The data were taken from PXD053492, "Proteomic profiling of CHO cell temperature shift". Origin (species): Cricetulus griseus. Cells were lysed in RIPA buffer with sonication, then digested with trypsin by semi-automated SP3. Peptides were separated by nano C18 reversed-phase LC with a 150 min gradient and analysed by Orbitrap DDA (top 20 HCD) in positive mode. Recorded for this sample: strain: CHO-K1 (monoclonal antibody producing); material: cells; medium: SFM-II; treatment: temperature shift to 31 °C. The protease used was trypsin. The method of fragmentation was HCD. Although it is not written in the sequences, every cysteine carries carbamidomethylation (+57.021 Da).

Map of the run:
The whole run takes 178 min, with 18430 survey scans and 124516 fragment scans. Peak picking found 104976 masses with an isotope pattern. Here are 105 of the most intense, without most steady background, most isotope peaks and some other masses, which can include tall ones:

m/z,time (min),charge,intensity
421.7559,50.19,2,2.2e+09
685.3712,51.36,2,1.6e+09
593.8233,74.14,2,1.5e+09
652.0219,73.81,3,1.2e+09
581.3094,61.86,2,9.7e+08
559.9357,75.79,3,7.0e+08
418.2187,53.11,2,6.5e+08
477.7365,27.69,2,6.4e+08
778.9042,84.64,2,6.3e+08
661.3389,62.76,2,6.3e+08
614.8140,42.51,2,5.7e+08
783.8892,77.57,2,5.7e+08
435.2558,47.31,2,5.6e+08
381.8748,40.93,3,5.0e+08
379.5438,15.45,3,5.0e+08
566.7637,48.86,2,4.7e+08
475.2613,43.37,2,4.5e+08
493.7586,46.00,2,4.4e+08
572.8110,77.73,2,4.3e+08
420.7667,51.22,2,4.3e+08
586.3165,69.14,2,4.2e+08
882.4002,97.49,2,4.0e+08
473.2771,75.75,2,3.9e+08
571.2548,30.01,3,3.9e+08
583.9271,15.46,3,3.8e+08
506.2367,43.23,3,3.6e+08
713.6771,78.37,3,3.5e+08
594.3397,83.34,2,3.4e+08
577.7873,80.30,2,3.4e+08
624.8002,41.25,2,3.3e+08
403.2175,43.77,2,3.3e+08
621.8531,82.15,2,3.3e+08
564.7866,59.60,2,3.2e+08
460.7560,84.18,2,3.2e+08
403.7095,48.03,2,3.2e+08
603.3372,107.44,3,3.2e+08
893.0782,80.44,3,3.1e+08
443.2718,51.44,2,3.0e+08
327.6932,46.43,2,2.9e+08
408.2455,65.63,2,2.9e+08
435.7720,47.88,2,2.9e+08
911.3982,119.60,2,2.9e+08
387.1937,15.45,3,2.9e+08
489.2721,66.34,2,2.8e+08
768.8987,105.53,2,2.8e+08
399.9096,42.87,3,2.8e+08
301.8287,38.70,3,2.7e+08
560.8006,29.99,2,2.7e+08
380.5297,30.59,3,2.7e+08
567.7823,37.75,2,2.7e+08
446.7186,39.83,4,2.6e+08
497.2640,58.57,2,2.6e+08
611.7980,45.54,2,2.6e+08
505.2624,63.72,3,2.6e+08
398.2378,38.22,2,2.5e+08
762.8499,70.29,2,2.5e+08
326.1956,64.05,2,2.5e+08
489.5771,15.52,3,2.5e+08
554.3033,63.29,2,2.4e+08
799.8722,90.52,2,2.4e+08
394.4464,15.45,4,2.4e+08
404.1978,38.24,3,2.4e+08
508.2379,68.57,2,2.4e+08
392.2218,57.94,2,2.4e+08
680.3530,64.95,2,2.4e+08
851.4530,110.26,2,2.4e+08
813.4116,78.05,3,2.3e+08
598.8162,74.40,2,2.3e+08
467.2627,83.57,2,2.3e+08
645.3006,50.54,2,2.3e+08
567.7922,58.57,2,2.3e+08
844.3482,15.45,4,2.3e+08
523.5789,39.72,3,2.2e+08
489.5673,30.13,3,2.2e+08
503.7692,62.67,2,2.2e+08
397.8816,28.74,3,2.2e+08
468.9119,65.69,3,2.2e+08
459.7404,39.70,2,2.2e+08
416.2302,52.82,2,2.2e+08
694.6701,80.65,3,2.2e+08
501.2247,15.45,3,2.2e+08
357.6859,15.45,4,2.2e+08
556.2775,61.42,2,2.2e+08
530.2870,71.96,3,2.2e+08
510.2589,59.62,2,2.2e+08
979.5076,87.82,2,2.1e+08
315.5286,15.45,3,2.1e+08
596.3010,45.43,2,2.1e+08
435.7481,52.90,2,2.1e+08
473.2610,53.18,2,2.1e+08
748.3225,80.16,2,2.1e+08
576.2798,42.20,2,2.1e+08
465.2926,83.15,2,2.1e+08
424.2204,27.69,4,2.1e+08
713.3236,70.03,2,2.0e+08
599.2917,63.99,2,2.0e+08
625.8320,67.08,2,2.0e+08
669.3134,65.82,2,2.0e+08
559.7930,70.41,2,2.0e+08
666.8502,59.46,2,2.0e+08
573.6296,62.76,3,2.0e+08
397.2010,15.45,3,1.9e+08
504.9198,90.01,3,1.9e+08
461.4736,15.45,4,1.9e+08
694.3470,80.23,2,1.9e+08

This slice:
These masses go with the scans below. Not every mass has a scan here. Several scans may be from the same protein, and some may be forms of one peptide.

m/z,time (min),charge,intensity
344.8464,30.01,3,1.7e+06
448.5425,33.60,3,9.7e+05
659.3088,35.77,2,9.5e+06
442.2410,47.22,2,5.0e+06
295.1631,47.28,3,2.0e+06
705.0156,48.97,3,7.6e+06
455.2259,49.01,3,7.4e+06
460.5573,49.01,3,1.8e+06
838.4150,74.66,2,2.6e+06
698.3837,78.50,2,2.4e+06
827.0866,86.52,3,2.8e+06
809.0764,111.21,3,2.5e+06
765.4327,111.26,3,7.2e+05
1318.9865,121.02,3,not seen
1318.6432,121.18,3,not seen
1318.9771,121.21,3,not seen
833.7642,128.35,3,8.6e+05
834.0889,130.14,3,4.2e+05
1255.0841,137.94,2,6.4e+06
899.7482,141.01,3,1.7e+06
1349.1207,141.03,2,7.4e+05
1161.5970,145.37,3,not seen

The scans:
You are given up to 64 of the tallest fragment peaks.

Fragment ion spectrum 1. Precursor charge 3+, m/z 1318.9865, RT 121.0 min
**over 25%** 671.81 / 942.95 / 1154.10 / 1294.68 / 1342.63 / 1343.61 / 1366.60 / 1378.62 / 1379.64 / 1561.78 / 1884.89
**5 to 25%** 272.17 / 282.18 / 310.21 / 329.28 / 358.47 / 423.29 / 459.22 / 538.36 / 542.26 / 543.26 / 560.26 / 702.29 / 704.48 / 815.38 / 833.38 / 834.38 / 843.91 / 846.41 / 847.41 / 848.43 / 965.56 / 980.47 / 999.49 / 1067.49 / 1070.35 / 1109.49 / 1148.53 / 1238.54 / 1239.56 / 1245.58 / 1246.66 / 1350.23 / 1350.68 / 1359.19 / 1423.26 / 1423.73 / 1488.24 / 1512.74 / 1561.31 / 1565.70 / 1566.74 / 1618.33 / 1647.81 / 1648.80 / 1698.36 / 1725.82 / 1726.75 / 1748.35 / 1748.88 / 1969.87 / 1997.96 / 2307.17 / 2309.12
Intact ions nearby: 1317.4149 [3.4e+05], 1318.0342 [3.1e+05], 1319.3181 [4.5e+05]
Match: SGSVQTCIFEEQ[Deamidated]PALPVLLPTSSGLPPGWEEKQDEK
Confidence: more likely than not
Other candidates: SGSVQTCIFEEQPALPVLLPTSSGLPPGWEEKQDEK picked at isotope +1 - less likely
The 1 Da shift has two readings: isotope or deamidation.
Matched peaks (first sequence): int(LPV) = 310.21, int(LPVL) = 423.29, b5 = 459.22, b6-18 = 542.26, b6 = 560.26, y11^2+ = 671.81, b7-18 = 702.29, b8-18 = 815.38, b8 = 833.38, b8 isotope = 834.38, y15^2+ = 843.91, y17^2+ = 942.95, b9 = 980.47, y18^2+ = 999.49, b10 = 1109.49, y9 = 1148.53, y21^2+ = 1154.10, b11 = 1238.54, y10 = 1245.58, y24^2+ = 1294.68, y11 = 1342.63, y25-18^2+ = 1350.23, y25-17^2+ = 1350.68, y25^2+ = 1359.19, y26^2+ = 1423.73, y27^2+ = 1488.24, y13 = 1512.74, y28^2+ = 1561.78, y29^2+ = 1618.33, y30^2+ = 1698.36, y31^2+ = 1748.88, y17 = 1884.89, y18 = 1997.96, y21 = 2307.17

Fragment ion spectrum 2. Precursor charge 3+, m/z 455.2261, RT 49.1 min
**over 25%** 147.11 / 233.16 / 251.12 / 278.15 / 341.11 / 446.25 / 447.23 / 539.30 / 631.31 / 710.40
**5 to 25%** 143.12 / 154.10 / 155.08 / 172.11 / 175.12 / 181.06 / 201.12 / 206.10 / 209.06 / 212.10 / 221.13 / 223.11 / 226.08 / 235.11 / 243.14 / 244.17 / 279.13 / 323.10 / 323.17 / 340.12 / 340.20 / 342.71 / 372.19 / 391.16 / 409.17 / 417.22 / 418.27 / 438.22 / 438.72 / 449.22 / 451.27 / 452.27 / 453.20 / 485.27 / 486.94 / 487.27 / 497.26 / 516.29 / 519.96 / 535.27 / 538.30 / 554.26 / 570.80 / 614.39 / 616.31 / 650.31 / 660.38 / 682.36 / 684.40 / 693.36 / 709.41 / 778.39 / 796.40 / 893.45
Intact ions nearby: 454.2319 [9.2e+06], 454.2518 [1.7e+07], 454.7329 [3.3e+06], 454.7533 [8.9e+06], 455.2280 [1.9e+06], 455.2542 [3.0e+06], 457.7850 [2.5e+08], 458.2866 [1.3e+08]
Match: QNDIPNKFEMK
Confidence: almost certain
Matched peaks: y1 = 147.11, b2-17 = 226.08, y2 = 278.15, b3-18 = 340.12, int(PNK) = 340.20, b3-17 = 341.11, y7-18^2+ = 438.22, y7-17^2+ = 438.72, y7^2+ = 447.23, parent-18^3+ = 449.22, b4-18 = 453.20, y4 = 554.26, int(PNKFE) = 616.31, y5 = 682.36, y6-18 = 778.39, y6 = 796.40, y7 = 893.45

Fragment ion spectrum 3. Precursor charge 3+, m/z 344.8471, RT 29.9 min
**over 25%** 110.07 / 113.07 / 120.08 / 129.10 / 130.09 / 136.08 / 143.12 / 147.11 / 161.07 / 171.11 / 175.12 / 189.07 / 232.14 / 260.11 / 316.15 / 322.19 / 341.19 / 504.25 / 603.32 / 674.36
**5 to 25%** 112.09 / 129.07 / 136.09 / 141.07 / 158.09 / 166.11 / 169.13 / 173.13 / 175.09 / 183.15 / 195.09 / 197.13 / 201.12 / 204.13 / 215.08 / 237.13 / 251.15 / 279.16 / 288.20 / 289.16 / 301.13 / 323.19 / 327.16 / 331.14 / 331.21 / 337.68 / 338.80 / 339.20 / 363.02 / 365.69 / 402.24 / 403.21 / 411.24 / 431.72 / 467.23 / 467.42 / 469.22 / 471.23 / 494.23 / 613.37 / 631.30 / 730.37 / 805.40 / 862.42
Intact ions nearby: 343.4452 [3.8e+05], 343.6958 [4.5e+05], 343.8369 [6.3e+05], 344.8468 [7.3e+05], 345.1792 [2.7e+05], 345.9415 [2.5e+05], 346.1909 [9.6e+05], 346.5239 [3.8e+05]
Match: VAGMAVYHGK
Confidence: almost certain
Matched peaks: immonium H = 110.07, int(AG) = 129.07, y1-18 = 129.10, y1-17 = 130.09, immonium Y = 136.08, a2 = 143.12, y1 = 147.11, int(GM-28) = 161.07, b2 = 171.11, int(GM) = 189.07, int(HG) = 195.09, y2 = 204.13, int(AGM) = 260.11, int(YH) = 301.13, int(AGMA) = 331.14, y6^2+ = 337.68, y3 = 341.19, y7^2+ = 403.21, y8^2+ = 431.72, y9^2+ = 467.23, int(AVYH) = 471.23, y4 = 504.25, y5 = 603.32, y6 = 674.36, y7 = 805.40, y8 = 862.42

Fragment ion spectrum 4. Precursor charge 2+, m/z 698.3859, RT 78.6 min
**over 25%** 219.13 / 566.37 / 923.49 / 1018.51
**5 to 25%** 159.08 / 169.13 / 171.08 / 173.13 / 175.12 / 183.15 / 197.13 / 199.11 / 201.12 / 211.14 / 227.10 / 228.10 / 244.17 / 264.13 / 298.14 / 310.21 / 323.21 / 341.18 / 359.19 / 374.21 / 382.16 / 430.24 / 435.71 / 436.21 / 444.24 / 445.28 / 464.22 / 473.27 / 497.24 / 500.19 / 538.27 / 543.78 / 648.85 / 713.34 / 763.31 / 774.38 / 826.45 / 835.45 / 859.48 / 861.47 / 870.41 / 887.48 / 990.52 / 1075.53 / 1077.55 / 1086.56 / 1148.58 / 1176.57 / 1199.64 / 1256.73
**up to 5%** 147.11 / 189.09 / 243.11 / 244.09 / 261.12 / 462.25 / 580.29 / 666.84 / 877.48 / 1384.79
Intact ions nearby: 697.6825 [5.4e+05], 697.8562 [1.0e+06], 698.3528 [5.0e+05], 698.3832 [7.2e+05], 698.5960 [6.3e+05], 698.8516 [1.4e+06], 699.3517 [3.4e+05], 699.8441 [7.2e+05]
Match: VPLYPLPTENPR
Confidence: almost certain
Matched peaks: a2 = 169.13, y1 = 175.12, b2 = 197.13, b3 = 310.21, int(PLY) = 374.21, y8^2+ = 462.25, b4 = 473.27, y9^2+ = 543.78, y11^2+ = 648.85, y7 = 826.45, y8 = 923.49, y9 = 1086.56, y10 = 1199.64

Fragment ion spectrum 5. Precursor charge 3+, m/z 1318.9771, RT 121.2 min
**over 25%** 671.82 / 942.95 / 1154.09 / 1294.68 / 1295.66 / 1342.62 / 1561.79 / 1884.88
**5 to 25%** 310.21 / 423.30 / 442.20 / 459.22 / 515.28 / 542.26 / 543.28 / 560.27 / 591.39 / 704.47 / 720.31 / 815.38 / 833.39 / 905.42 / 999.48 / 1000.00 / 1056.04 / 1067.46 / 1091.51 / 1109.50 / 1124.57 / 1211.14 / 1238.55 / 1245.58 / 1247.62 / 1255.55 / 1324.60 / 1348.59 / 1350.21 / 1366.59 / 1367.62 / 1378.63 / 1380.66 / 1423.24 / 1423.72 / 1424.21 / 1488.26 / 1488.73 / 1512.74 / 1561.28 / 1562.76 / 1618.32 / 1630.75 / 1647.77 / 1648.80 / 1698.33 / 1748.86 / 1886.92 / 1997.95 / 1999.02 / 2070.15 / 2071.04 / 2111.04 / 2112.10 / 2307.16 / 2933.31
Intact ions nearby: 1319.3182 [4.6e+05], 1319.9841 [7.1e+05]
Match: SGSVQTCIFEEQ[Deamidated]PALPVLLPTSSGLPPGWEEKQDEK
Confidence: highly likely
Matched peaks: int(LPV) = 310.21, int(LPVL) = 423.30, b5-17 = 442.20, b5 = 459.22, b6-18 = 542.26, int(PTSSGL) = 543.28, b6 = 560.27, int(PALPVL) = 591.39, y11^2+ = 671.82, b7 = 720.31, b8-18 = 815.38, b8 = 833.39, y7 = 905.42, y17^2+ = 942.95, y18^2+ = 999.48, y19^2+ = 1056.04, y8 = 1091.51, b10 = 1109.50, y21^2+ = 1154.09, b11 = 1238.55, y10 = 1245.58, y24^2+ = 1294.68, y11-18 = 1324.60, y11 = 1342.62, y25-18^2+ = 1350.21, y26^2+ = 1423.72, y27^2+ = 1488.26, y13 = 1512.74, y28^2+ = 1561.79, y29^2+ = 1618.32, b15-18 = 1630.75, y30^2+ = 1698.33, y31^2+ = 1748.86, y17 = 1884.88, y18 = 1997.95, b19 = 2071.04, y19 = 2111.04, y21 = 2307.16

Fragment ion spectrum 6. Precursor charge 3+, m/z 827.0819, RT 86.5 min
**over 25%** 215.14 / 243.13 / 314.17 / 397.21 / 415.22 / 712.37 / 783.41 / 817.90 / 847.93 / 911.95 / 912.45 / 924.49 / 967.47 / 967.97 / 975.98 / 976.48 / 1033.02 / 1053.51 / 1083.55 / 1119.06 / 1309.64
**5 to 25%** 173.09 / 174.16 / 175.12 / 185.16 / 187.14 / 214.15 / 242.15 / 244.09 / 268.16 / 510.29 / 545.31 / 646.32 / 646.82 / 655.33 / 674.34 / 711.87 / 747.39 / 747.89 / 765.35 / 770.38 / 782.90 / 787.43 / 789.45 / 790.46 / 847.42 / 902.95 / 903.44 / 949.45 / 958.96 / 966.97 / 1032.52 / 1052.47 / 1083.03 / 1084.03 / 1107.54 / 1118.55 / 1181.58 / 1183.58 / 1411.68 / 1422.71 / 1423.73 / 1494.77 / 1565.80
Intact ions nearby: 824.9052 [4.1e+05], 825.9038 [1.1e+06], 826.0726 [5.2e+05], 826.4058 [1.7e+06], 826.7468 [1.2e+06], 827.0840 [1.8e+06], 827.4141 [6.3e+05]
Match: LEATLQ[Deamidated]EEAAIQQEHLEELQR
Confidence: about even
Other candidates: LEATLQEEAAIQQEHLEELQR picked at isotope +1 - about even
The 1 Da shift has two readings: isotope or deamidation.
Matched peaks (first sequence): int(AT) = 173.09, y1 = 175.12, int(IQ-28) = 214.15, a2 = 215.14, int(IQ) = 242.15, b2 = 243.13, b3 = 314.17, b4-18 = 397.21, b4 = 415.22, b5-18 = 510.29, y4 = 545.31, y10-18^2+ = 646.32, y10-17^2+ = 646.82, y10^2+ = 655.33, y5 = 674.34, y11^2+ = 711.87, y11^2+ isotope = 712.37, y12^2+ = 747.39, y12^2+ isotope = 747.89, y13^2+ = 782.90, y13^2+ isotope = 783.41, y6 = 787.43, y14^2+ = 847.42, y14^2+ isotope = 847.93, y15-18^2+ = 902.95, b16^2+ = 903.44, y15^2+ = 911.95, y15^2+ isotope = 912.45, y7 = 924.49, b17-18^2+ = 958.96, y16-18^2+ = 967.47, b17^2+ = 967.97, y16^2+ = 976.48, y17^2+ = 1033.02, y18^2+ = 1083.55, y19^2+ = 1119.06, y9 = 1181.58, y20^2+ = 1183.58, y10 = 1309.64, y11 = 1422.71, y11 isotope = 1423.73

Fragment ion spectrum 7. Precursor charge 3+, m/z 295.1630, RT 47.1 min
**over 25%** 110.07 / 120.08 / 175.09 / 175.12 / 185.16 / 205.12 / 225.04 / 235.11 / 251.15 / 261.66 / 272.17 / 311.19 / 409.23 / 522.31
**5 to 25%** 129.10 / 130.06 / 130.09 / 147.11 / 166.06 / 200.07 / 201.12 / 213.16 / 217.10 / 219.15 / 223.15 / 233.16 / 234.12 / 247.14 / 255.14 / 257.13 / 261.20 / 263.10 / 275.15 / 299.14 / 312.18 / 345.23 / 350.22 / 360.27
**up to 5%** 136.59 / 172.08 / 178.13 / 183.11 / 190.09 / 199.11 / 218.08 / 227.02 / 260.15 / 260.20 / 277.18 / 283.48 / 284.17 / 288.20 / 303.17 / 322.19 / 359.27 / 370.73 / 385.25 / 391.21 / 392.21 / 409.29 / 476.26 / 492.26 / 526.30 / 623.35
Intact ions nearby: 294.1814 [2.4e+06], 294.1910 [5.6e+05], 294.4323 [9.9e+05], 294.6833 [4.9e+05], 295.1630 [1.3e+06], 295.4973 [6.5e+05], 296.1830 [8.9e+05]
Match: DFVLHPR
Confidence: almost certain
Matched peaks: immonium H = 110.07, immonium F = 120.08, y2^2+ = 136.59, y1 = 175.12, int(VL-28) = 185.16, y3^2+ = 205.12, int(VL) = 213.16, int(FV-28) = 219.15, int(LH-28) = 223.15, a2 = 235.11, int(FV) = 247.14, int(LH) = 251.15, y2-17 = 255.14, y4^2+ = 261.66, b2 = 263.10, y2 = 272.17, y5^2+ = 311.19, int(VLH) = 350.22, y3-17 = 392.21, y3 = 409.23, y4 = 522.31

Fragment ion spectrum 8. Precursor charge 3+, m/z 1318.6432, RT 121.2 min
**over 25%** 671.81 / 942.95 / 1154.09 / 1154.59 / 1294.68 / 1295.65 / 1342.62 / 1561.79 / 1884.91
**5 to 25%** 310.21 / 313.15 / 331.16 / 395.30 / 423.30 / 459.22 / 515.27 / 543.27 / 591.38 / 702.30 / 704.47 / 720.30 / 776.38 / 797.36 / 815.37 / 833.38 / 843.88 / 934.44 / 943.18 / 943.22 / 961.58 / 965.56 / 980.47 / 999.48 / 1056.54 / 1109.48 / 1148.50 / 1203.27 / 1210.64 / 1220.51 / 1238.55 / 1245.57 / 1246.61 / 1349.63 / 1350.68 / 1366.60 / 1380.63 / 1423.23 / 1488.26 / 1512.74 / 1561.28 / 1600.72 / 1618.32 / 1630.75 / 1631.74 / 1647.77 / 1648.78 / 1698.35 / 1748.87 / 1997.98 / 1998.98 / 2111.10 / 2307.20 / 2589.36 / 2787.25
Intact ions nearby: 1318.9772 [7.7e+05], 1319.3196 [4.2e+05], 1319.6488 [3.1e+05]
Relative to scan 5, the neutral mass is about 1.00 Da lighter. Recurring here: that scan's y13, y17, y17^2+, y18, y18^2+, y21, y21^2+ and y24^2+. Shifted by that mass, divided by the ion's charge: that scan's y26^2+ to 1423.23, y28^2+ to 1561.28.
Match: SGSVQTCIFEEQPALPVLLPTSSGLPPGWEEKQDEK
Confidence: highly likely
Matched peaks: int(LPV) = 310.21, b4-18 = 313.15, b4 = 331.16, b5 = 459.22, int(PALPVL) = 591.38, y11^2+ = 671.81, b7-18 = 702.30, b7 = 720.30, y6 = 776.38, b8-18 = 815.37, b8 = 833.38, y17-17^2+ = 934.44, y17^2+ = 942.95, y18^2+ = 999.48, b10 = 1109.48, y9 = 1148.50, y21^2+ = 1154.09, y21^2+ isotope = 1154.59, y22^2+ = 1210.64, b11-18 = 1220.51, b11 = 1238.55, y10 = 1245.57, y24^2+ = 1294.68, y11 = 1342.62, b12 = 1366.60, y26^2+ = 1423.23, y13 = 1512.74, y28^2+ = 1561.28, y28^2+ isotope = 1561.79, b15-17 = 1630.75, b15-17 isotope = 1631.74, b15 = 1647.77, y17 = 1884.91, y18 = 1997.98, y18 isotope = 1998.98, y19 = 2111.10, y21 = 2307.20

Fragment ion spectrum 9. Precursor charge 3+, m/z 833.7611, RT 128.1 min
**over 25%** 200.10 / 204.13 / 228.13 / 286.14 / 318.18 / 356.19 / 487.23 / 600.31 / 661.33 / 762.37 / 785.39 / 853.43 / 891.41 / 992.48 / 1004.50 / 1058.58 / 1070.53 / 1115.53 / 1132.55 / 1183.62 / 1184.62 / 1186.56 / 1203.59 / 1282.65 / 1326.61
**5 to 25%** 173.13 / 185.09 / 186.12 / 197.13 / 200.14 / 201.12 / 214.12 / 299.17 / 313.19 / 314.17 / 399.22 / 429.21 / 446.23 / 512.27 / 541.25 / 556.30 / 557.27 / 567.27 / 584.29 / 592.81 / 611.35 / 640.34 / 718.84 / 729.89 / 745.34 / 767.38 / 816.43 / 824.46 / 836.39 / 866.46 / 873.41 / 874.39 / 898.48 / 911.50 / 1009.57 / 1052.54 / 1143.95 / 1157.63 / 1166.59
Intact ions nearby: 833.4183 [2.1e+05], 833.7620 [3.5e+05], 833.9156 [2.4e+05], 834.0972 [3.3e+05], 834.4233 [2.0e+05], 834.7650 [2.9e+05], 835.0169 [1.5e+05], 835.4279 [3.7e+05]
Match: VQQMIGQIDGLIAQLETSQQNGK
Confidence: almost certain
Matched peaks: y2-18 = 186.12, int(AQ) = 200.10, a2 = 200.14, y2 = 204.13, b2 = 228.13, int(IDG) = 286.14, int(IGQ) = 299.17, int(IAQ) = 313.19, y3 = 318.18, b3 = 356.19, y4-17 = 429.21, y4 = 446.23, b4 = 487.23, y5-17 = 557.27, b5 = 600.31, y6 = 661.33, y7-17 = 745.34, y7 = 762.37, b7-18 = 767.38, b7 = 785.39, y8-18 = 873.41, y8-17 = 874.39, y8 = 891.41, b8 = 898.48, y9 = 1004.50, b10 = 1070.53, y10-17 = 1115.53, y10 = 1132.55, b11-17 = 1166.59, b11 = 1183.62, b11 isotope = 1184.62, y11-17 = 1186.56, y11 = 1203.59

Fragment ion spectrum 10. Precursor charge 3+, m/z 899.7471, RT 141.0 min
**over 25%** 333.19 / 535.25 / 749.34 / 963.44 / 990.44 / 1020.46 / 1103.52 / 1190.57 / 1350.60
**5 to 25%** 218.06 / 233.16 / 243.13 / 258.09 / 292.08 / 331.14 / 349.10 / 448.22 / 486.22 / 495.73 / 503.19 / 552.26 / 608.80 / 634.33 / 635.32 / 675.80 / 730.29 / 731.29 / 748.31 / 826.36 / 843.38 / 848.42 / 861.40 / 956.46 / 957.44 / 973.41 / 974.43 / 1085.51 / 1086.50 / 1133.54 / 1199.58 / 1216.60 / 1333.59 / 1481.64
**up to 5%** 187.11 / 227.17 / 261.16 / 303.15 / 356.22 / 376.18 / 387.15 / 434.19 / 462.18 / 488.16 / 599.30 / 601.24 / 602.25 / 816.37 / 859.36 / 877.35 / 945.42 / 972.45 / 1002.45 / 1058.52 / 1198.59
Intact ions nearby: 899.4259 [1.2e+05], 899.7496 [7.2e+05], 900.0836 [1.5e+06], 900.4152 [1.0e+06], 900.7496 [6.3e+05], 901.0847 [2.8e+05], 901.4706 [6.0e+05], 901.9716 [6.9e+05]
Match: IFDENELELLMCGLGDVDVSDWK
Confidence: almost certain
Matched peaks: int(VS) = 187.11, int(CG) = 218.06, int(LL) = 227.17, a2 = 233.16, int(EL) = 243.13, b2 = 261.16, int(MC) = 292.08, int(CGL) = 331.14, y2 = 333.19, int(MCG) = 349.10, int(LEL) = 356.22, b3 = 376.18, int(GDVD) = 387.15, y3 = 448.22, int(LMCG) = 462.18, int(ENEL) = 486.22, y4 = 535.25, b5-17 = 602.25, y12^2+ = 675.80, b6-18 = 730.29, b6-17 = 731.29, b6 = 748.31, y6 = 749.34, y7 = 848.42, b7 = 861.40, y8-18 = 945.42, y8 = 963.44, b8-17 = 973.41, b8 = 990.44, y9-18 = 1002.45, y9 = 1020.46, b9-18 = 1085.51, b9-17 = 1086.50, b9 = 1103.52, y10 = 1133.54, y11 = 1190.57, b10-18 = 1198.59, b10-17 = 1199.58, b10 = 1216.60, y12 = 1350.60, y13 = 1481.64

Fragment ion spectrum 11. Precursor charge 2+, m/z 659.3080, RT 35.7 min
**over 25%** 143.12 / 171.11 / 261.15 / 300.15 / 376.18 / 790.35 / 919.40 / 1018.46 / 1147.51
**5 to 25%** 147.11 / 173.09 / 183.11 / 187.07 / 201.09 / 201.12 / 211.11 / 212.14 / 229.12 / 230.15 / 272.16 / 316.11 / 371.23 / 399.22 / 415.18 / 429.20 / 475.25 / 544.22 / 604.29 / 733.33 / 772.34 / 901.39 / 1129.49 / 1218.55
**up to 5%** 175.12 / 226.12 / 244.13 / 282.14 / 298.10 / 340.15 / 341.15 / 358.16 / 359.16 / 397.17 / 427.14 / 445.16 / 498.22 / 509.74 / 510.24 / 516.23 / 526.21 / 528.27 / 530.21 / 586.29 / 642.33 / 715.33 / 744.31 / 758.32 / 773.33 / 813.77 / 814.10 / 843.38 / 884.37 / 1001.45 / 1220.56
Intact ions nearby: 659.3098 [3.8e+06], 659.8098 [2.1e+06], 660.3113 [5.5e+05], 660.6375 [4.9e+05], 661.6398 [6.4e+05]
Match: VAEVEGEEVDNK
Confidence: almost certain
Matched peaks: a2 = 143.12, y1 = 147.11, b2 = 171.11, int(AE-28) = 173.09, int(EG) = 187.07, int(AE) = 201.09, int(EV-28) = 201.12, int(EV-18) = 211.11, int(EV) = 229.12, y2-17 = 244.13, y2 = 261.15, a3 = 272.16, b3-18 = 282.14, int(EGE-18) = 298.10, b3 = 300.15, int(EGE) = 316.11, int(EVE-18) = 340.15, int(EVE) = 358.16, y3-17 = 359.16, a4 = 371.23, y3 = 376.18, b4 = 399.22, int(EVEG) = 415.18, int(AEVE) = 429.20, int(EGEE) = 445.16, y4 = 475.25, y9^2+ = 509.74, b5 = 528.27, y5-18 = 586.29, y5 = 604.29, y6 = 733.33, y7-18 = 772.34, y7-17 = 773.33, y7 = 790.35, b8 = 843.38, y8-18 = 901.39, y8 = 919.40, y9 = 1018.46, y10-18 = 1129.49, y10 = 1147.51, y11 = 1218.55

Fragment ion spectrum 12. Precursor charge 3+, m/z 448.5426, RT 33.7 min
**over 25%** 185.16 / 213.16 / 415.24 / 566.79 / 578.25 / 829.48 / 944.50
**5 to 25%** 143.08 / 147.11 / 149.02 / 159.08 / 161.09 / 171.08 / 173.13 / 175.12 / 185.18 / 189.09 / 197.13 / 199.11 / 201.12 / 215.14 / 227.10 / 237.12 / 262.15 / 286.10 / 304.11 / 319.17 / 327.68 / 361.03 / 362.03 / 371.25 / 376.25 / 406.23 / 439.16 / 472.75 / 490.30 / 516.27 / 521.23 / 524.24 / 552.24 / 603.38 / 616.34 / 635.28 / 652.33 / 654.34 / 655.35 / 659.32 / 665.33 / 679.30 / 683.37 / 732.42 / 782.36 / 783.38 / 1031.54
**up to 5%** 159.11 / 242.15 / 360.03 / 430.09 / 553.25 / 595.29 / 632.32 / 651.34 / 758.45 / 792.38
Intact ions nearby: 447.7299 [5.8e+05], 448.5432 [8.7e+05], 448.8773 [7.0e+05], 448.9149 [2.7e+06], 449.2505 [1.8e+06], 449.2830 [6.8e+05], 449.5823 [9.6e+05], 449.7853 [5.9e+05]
Match: LDDHAITGGSDSR
Confidence: highly likely
Matched peaks: y1 = 175.12, a2 = 201.12, y2 = 262.15, y5 = 521.23, a5 = 524.24, b5 = 552.24, y6 = 578.25, b6 = 665.33, y7 = 679.30, y8 = 792.38
Another precursor seems to contribute: LVTSDPEINTKK (3+, m/z 448.91): y1 = 147.11, b2 = 213.16, y3 = 376.25, y4 = 490.30, b5 = 516.27, y5 = 603.38, y6 = 732.42, y7 = 829.48, y9 = 1031.54

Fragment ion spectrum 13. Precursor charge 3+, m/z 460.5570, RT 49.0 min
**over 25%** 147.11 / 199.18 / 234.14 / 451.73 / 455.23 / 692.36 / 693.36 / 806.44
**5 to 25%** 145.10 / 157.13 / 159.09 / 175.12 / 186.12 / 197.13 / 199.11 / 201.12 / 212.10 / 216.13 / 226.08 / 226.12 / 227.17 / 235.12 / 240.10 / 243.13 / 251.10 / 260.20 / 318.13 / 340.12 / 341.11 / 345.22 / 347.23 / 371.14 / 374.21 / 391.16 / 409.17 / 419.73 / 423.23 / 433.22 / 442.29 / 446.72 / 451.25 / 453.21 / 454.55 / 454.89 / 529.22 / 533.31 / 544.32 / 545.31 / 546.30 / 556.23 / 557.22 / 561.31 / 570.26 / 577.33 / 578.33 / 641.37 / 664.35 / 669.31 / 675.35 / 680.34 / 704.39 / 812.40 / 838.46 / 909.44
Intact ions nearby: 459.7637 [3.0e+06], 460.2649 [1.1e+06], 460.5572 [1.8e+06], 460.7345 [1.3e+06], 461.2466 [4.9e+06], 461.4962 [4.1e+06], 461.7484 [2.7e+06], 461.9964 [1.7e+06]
Against scan 2, this peptide measures about 15.99 Da heavier. Shared peaks include scan 2's y1. Moved by the same mass, divided by the ion's charge: that scan's y4 to 570.26, y6 to 812.40, y7 to 909.44, y7^2+ to 455.23.
Match: QNDIPNKFEM[Oxidation]K
Confidence: almost certain
Matched peaks: y1 = 147.11, b2-17 = 226.08, b3-18 = 340.12, b3-17 = 341.11, y7-64^2+ = 423.23, y7-17^2+ = 446.72, b4-18 = 453.21, parent-18^3+ = 454.55, parent-17^3+ = 454.89, y7^2+ = 455.23, y4 = 570.26, y5-18 = 680.34, y6 = 812.40, y7 = 909.44

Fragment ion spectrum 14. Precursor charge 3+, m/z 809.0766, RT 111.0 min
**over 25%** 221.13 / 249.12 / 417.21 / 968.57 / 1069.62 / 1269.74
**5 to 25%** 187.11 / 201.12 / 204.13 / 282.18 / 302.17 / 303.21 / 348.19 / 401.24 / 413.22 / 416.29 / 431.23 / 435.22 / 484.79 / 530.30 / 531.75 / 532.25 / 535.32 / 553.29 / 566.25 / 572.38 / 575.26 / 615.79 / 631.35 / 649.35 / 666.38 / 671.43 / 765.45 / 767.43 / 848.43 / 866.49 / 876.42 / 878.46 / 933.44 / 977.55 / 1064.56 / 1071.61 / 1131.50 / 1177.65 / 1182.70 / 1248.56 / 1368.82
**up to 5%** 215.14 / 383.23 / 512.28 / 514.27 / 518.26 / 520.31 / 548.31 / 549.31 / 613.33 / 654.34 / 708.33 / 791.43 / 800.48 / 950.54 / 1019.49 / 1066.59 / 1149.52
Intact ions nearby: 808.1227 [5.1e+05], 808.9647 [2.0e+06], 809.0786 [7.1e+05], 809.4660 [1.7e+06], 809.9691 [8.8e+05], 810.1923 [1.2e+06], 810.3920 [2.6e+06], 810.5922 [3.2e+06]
Match: LGPHESSPAGESVISVSELISAMK
Confidence: highly likely
Matched peaks: y8-17^2+ = 431.23, b11^2+ = 531.75, y5 = 549.31, b12-18^2+ = 566.25, b12^2+ = 575.26, b13-18^2+ = 615.79, b7 = 708.33, y7 = 791.43, a9 = 848.43, b9 = 876.42, y8 = 878.46, b10 = 933.44, y10 = 1064.56, b12-18 = 1131.50, b12 = 1149.52, y11 = 1177.65, b13 = 1248.56

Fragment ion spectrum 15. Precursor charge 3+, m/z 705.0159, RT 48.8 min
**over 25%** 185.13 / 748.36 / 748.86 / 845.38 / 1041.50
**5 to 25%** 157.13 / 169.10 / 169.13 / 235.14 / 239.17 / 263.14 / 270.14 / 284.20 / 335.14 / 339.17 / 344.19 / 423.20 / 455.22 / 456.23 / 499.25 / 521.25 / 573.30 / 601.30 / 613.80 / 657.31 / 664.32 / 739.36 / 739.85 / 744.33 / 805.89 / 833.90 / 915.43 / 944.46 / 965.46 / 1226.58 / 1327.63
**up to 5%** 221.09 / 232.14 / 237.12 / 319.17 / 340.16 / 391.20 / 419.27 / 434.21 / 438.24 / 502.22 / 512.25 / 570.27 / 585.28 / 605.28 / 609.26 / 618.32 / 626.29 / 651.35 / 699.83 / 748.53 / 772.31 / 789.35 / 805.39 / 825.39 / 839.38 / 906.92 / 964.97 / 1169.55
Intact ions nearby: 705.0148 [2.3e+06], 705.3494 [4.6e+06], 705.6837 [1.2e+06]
Match: LAVYGNPATGQPVTSSNHSGR
Confidence: almost certain
Matched peaks: a2 = 157.13, int(PA) = 169.10, b2 = 185.13, int(YG) = 221.09, y2 = 232.14, int(VY-28) = 235.14, int(VY) = 263.14, int(PAT) = 270.14, b3 = 284.20, y3 = 319.17, int(YGN) = 335.14, int(GNPA) = 340.16, int(AVYG) = 391.20, y8^2+ = 423.20, int(PATGQ) = 455.22, y4 = 456.23, y10-18^2+ = 512.25, y10^2+ = 521.25, y5 = 570.27, y11^2+ = 585.28, b6-17 = 601.30, y12-17^2+ = 605.28, y12^2+ = 613.80, b6 = 618.32, y6 = 657.31, y13^2+ = 664.32, y14^2+ = 699.83, y15-18^2+ = 739.36, y15-17^2+ = 739.85, y7 = 744.33, y15^2+ = 748.36, y15^2+ isotope = 748.86, y16^2+ = 805.39, y16^2+ isotope = 805.89, y17-17^2+ = 825.39, y17^2+ = 833.90, y8 = 845.38, y18-17^2+ = 906.92, y18^2+ = 915.43, y9 = 944.46, y19^2+ = 964.97, y10 = 1041.50, y11 = 1169.55, y12 = 1226.58, y13 = 1327.63

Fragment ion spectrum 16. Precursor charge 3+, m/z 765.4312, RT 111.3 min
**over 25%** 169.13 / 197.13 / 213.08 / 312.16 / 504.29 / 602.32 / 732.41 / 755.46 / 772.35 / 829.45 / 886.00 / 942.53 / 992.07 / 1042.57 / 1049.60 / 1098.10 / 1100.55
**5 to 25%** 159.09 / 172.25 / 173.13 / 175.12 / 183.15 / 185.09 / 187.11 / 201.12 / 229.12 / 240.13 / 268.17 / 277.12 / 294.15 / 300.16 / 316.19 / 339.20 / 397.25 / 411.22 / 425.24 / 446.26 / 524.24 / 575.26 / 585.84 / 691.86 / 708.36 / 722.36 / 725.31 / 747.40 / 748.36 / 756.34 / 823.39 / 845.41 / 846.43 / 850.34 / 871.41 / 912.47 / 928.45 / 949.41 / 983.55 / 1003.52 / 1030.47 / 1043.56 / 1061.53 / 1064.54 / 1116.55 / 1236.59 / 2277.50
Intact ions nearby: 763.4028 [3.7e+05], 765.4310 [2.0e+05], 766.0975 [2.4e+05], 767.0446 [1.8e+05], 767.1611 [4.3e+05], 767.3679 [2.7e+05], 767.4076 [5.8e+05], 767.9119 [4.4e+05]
Match: VPDVILSSEALKDTAPVLEGLK
Confidence: highly likely
Matched peaks: a2 = 169.13, int(LS-28) = 173.13, int(PD-28) = 185.09, b2 = 197.13, int(LS) = 201.12, int(PD) = 213.08, int(APV) = 268.17, b3-18 = 294.15, b3 = 312.16, b4 = 411.22, int(PDVI) = 425.24, y4 = 446.26, y11^2+ = 585.84, y21^3+ = 732.41, y7 = 755.46, y16^2+ = 829.45, y17^2+ = 886.00, y18^2+ = 942.53, y19-17^2+ = 983.55, y19^2+ = 992.07, y10 = 1042.57, y20^2+ = 1049.60, y21^2+ = 1098.10

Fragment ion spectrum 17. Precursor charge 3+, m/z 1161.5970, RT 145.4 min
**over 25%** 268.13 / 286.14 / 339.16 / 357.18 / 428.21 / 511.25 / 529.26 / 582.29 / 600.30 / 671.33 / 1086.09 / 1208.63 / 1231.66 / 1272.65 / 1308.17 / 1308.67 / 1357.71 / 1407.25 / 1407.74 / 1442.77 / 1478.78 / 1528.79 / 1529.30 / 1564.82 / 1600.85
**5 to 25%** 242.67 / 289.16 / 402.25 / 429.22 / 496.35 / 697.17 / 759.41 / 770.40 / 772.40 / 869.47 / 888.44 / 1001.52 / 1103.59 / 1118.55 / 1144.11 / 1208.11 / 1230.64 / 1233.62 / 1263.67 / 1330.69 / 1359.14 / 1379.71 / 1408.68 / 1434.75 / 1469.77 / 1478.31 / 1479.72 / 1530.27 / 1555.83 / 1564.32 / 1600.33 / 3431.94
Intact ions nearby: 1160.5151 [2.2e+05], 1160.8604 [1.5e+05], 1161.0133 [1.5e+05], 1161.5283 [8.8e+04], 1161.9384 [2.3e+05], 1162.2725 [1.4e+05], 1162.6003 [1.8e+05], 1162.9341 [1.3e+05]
Match: [Acetyl]-AATAATAAVVAEEDTELRDLLVQTLENSGVLNR
Confidence: highly likely
Matched peaks: b3-18 = 268.13, b3 = 286.14, y2 = 289.16, b4-18 = 339.16, b4 = 357.18, y3 = 402.25, b5 = 428.21, b6-18 = 511.25, b6 = 529.26, b7-18 = 582.29, b7 = 600.30, b8 = 671.33, y7 = 759.41, b9 = 770.40, b10 = 869.47, y8 = 888.44, y9 = 1001.52, b22-17^2+ = 1118.55, y11 = 1230.64, y11 isotope = 1231.66, y13 = 1442.77

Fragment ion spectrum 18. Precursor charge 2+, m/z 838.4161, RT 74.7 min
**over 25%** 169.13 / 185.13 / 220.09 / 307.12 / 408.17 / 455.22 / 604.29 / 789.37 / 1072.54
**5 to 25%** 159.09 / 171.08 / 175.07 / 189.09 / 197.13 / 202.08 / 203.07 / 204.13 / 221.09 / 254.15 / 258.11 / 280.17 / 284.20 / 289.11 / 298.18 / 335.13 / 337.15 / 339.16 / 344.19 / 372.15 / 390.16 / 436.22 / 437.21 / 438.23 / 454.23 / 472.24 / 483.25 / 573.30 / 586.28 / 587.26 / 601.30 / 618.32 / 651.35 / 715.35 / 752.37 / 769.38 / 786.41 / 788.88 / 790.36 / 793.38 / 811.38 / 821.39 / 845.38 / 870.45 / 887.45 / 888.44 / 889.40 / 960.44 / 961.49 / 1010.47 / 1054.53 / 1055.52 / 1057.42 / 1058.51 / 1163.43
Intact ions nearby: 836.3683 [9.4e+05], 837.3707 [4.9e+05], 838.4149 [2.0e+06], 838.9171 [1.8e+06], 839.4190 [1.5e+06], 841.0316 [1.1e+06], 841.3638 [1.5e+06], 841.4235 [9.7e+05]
Compared with scan 15, this peptide measures about 437.21 Da lighter. Shared peaks include scan 15's b2, b3 and b6. Moved by the same mass: that scan's y6 to 220.09 (y2 here), y7 to 307.12 (y3 here), y8 to 408.17 (y4 here), y10 to 604.29 (y6 here), y12 to 789.37 (y8 here).
Match: LAVYGNPATGQPVTSSN
Confidence: almost certain
Matched peaks: int(PV-28) = 169.13, int(TS-18) = 171.08, int(SS) = 175.07, b2 = 185.13, int(TS) = 189.09, int(PV) = 197.13, y2-18 = 202.08, y2-17 = 203.07, y2 = 220.09, int(YG) = 221.09, int(PVT-18) = 280.17, b3 = 284.20, y3-18 = 289.11, int(PVT) = 298.18, y3 = 307.12, int(YGN) = 335.13, y4-18 = 390.16, y4 = 408.17, int(PATGQ) = 455.22, int(PVTSS) = 472.24, y6-18 = 586.28, y6-17 = 587.26, b6-17 = 601.30, y6 = 604.29, b6 = 618.32, b8-17 = 769.38, b8 = 786.41, y8 = 789.37, b11-18 = 1054.53, b11-17 = 1055.52, y11 = 1058.51, b11 = 1072.54

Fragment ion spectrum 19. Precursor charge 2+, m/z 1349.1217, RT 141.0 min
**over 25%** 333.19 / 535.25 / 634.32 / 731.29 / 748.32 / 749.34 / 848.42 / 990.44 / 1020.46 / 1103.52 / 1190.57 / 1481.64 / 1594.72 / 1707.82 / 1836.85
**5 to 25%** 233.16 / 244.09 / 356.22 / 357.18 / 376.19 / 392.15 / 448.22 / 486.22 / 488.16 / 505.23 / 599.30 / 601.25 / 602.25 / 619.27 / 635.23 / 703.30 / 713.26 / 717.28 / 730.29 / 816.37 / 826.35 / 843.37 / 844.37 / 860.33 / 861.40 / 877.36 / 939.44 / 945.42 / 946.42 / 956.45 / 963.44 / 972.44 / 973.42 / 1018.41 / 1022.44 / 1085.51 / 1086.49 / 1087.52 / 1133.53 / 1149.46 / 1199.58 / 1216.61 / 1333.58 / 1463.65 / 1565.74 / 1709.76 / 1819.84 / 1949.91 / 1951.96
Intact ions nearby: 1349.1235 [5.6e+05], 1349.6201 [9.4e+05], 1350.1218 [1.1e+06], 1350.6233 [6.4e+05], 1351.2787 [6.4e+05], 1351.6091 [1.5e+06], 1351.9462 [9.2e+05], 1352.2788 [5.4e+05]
The same neutral mass as scan 10, at another charge and at about the same time. The peaks in common include that scan's y3, y4, y6, y7, y8, y9, y11 and y13.
Match: IFDENELELLMCGLGDVDVSDWK
Confidence: almost certain
Matched peaks: a2 = 233.16, int(EN) = 244.09, y2 = 333.19, int(LEL) = 356.22, int(NEL) = 357.18, b3 = 376.19, int(FDE) = 392.15, y3 = 448.22, int(ENEL) = 486.22, int(DENE) = 488.16, b4 = 505.23, y4 = 535.25, b5-17 = 602.25, b5 = 619.27, y5 = 634.32, b6-17 = 731.29, b6 = 748.32, y6 = 749.34, b7-17 = 844.37, y7 = 848.42, b7 = 861.40, y8-18 = 945.42, y8-17 = 946.42, y8 = 963.44, b8-18 = 972.44, b8-17 = 973.42, b8 = 990.44, y9 = 1020.46, b9-18 = 1085.51, b9-17 = 1086.49, b9 = 1103.52, y11 = 1190.57, b10-17 = 1199.58, b10 = 1216.61, y12-17 = 1333.58, y13 = 1481.64, y14 = 1594.72, y15 = 1707.82, y16-17 = 1819.84, y16 = 1836.85, y17 = 1949.91

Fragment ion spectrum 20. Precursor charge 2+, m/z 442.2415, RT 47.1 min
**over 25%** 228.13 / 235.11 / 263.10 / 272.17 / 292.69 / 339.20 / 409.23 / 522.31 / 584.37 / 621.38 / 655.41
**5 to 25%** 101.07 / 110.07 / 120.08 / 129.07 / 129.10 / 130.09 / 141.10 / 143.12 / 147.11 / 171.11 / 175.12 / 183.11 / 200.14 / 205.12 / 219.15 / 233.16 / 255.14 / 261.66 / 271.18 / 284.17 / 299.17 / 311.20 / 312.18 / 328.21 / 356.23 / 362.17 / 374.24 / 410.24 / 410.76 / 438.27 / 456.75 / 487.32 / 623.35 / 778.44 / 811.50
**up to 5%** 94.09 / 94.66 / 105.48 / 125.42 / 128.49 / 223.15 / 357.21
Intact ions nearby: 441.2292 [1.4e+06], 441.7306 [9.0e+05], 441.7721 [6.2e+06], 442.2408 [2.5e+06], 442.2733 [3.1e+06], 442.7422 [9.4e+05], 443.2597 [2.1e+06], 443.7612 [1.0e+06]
Same neutral mass as scan 7, in a different charge state and at about the same time. Shared peaks include that scan's b2, y1, y2, y3, y4, y4^2+ and y5^2+.
Match: DFVLHPR
Confidence: almost certain
Matched peaks: immonium H = 110.07, immonium F = 120.08, y1 = 175.12, a2 = 235.11, y2-17 = 255.14, y4^2+ = 261.66, b2 = 263.10, y2 = 272.17, y5^2+ = 311.20, b3 = 362.17, y3 = 409.23, y4 = 522.31, y5 = 621.38
Another precursor seems to contribute: AGVAPLQVK (2+, m/z 441.77): b2 = 129.07, y1 = 147.11, b3 = 228.13, b4 = 299.17, y3 = 374.24, y4 = 487.32, y5 = 584.37, y6 = 655.41, y8 = 811.50

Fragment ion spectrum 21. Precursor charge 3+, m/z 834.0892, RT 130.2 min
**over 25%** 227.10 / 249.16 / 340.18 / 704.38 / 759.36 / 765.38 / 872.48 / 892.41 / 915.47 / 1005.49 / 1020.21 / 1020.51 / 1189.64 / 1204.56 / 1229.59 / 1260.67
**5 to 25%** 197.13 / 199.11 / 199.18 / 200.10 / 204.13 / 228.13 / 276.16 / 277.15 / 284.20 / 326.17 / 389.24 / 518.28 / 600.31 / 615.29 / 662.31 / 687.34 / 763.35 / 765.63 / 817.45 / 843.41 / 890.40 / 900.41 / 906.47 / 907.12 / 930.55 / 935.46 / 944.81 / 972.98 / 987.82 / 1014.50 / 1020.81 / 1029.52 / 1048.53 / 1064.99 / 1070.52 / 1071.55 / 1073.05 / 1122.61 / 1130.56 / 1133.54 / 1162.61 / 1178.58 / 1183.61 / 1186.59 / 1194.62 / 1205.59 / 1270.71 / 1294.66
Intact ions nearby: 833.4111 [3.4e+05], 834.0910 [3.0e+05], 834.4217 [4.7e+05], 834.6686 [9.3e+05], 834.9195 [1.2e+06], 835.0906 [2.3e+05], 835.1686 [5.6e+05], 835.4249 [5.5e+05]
Relative to scan 9, this peptide measures about 0.98 Da heavier. Recurring here: that scan's b2, b5, b10, b11 and y2. Moved by the same mass: scan 9's y6 to 662.31, y7 to 763.35, y8 to 892.41, y9 to 1005.49, y10 to 1133.54.
Match: VQQMIGQIDGLIAQLETSQQN[Deamidated]GK
Confidence: more likely than not
Other candidates: VQQMIGQIDGLIAQLETSQQ[Deamidated]NGK - less likely; VQQMIGQIDGLIAQLETSQ[Deamidated]QNGK - less likely
The doubt is over which residue is modified.
Matched peaks (first sequence): y2 = 204.13, b2 = 228.13, b5 = 600.31, y6 = 662.31, y7 = 763.35, y8 = 892.41, y9 = 1005.49, b10 = 1070.52, y20^2+ = 1073.05, y10 = 1133.54, b11 = 1183.61, y11-18 = 1186.59, y11 = 1204.56

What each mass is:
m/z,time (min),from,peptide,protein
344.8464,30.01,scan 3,VAGMAVYHGK,E3 ubiquitin-protein ligase (A0A8C2N3Q8)
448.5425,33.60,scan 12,LDDHAITGGSDSR,Transducin beta-like protein 3 (G3HBQ0)
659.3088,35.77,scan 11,VAEVEGEEVDNK,Letm1
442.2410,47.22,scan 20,DFVLHPR,E3 ubiquitin-protein ligase (A0A8C2N3Q8)
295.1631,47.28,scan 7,DFVLHPR,E3 ubiquitin-protein ligase (A0A8C2N3Q8)
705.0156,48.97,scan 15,LAVYGNPATGQPVTSSNHSGR,E3 ubiquitin-protein ligase (A0A8C2N3Q8)
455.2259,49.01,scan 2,QNDIPNKFEMK,E3 ubiquitin-protein ligase (A0A8C2N3Q8)
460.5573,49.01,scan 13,QNDIPNKFEM[Oxidation]K,E3 ubiquitin-protein ligase (A0A8C2N3Q8)
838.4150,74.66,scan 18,LAVYGNPATGQPVTSSN,E3 ubiquitin-protein ligase (A0A8C2N3Q8)
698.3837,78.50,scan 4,VPLYPLPTENPR,E3 ubiquitin-protein ligase (A0A8C2N3Q8)
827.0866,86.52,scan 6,LEATLQ[Deamidated]EEAAIQQEHLEELQR (uncertain),Letm1
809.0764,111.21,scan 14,LGPHESSPAGESVISVSELISAMK,Letm1
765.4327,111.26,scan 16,VPDVILSSEALKDTAPVLEGLK,Letm1
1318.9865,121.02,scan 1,SGSVQTCIFEEQ[Deamidated]PALPVLLPTSSGLPPGWEEKQDEK (uncertain),E3 ubiquitin-protein ligase (A0A8C2N3Q8)
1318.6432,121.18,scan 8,SGSVQTCIFEEQPALPVLLPTSSGLPPGWEEKQDEK,E3 ubiquitin-protein ligase (A0A8C2N3Q8)
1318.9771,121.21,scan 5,SGSVQTCIFEEQ[Deamidated]PALPVLLPTSSGLPPGWEEKQDEK,E3 ubiquitin-protein ligase (A0A8C2N3Q8)
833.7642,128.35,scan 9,VQQMIGQIDGLIAQLETSQQNGK,Letm1
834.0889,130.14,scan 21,VQQMIGQIDGLIAQLETSQQN[Deamidated]GK (site uncertain),Letm1
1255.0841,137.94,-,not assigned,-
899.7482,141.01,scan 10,IFDENELELLMCGLGDVDVSDWK,E3 ubiquitin-protein ligase (A0A8C2N3Q8)
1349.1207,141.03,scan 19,IFDENELELLMCGLGDVDVSDWK,E3 ubiquitin-protein ligase (A0A8C2N3Q8)
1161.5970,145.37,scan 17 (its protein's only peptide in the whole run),[Acetyl]-AATAATAAVVAEEDTELRDLLVQTLENSGVLNR,Cep43 (rests on one peptide)

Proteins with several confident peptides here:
- Scans 1, 2, 3, 4, 5, 7, 8, 10, 13, 15, 18, 19 and 20: 8 peptides of E3 ubiquitin-protein ligase (A0A8C2N3Q8). These scans cover residues 164-175, 184-190, 360-416, 522-532, 627-636 and 753-775 of its 886 residues.
- Scans 6, 9, 11, 14, 16 and 21: 5 peptides of Mitochondrial proton/calcium exchanger protein (Letm1, A0A9J7EYX3). These scans cover residues 596-607, 610-630, 659-680 and 756-802 of its 883 residues.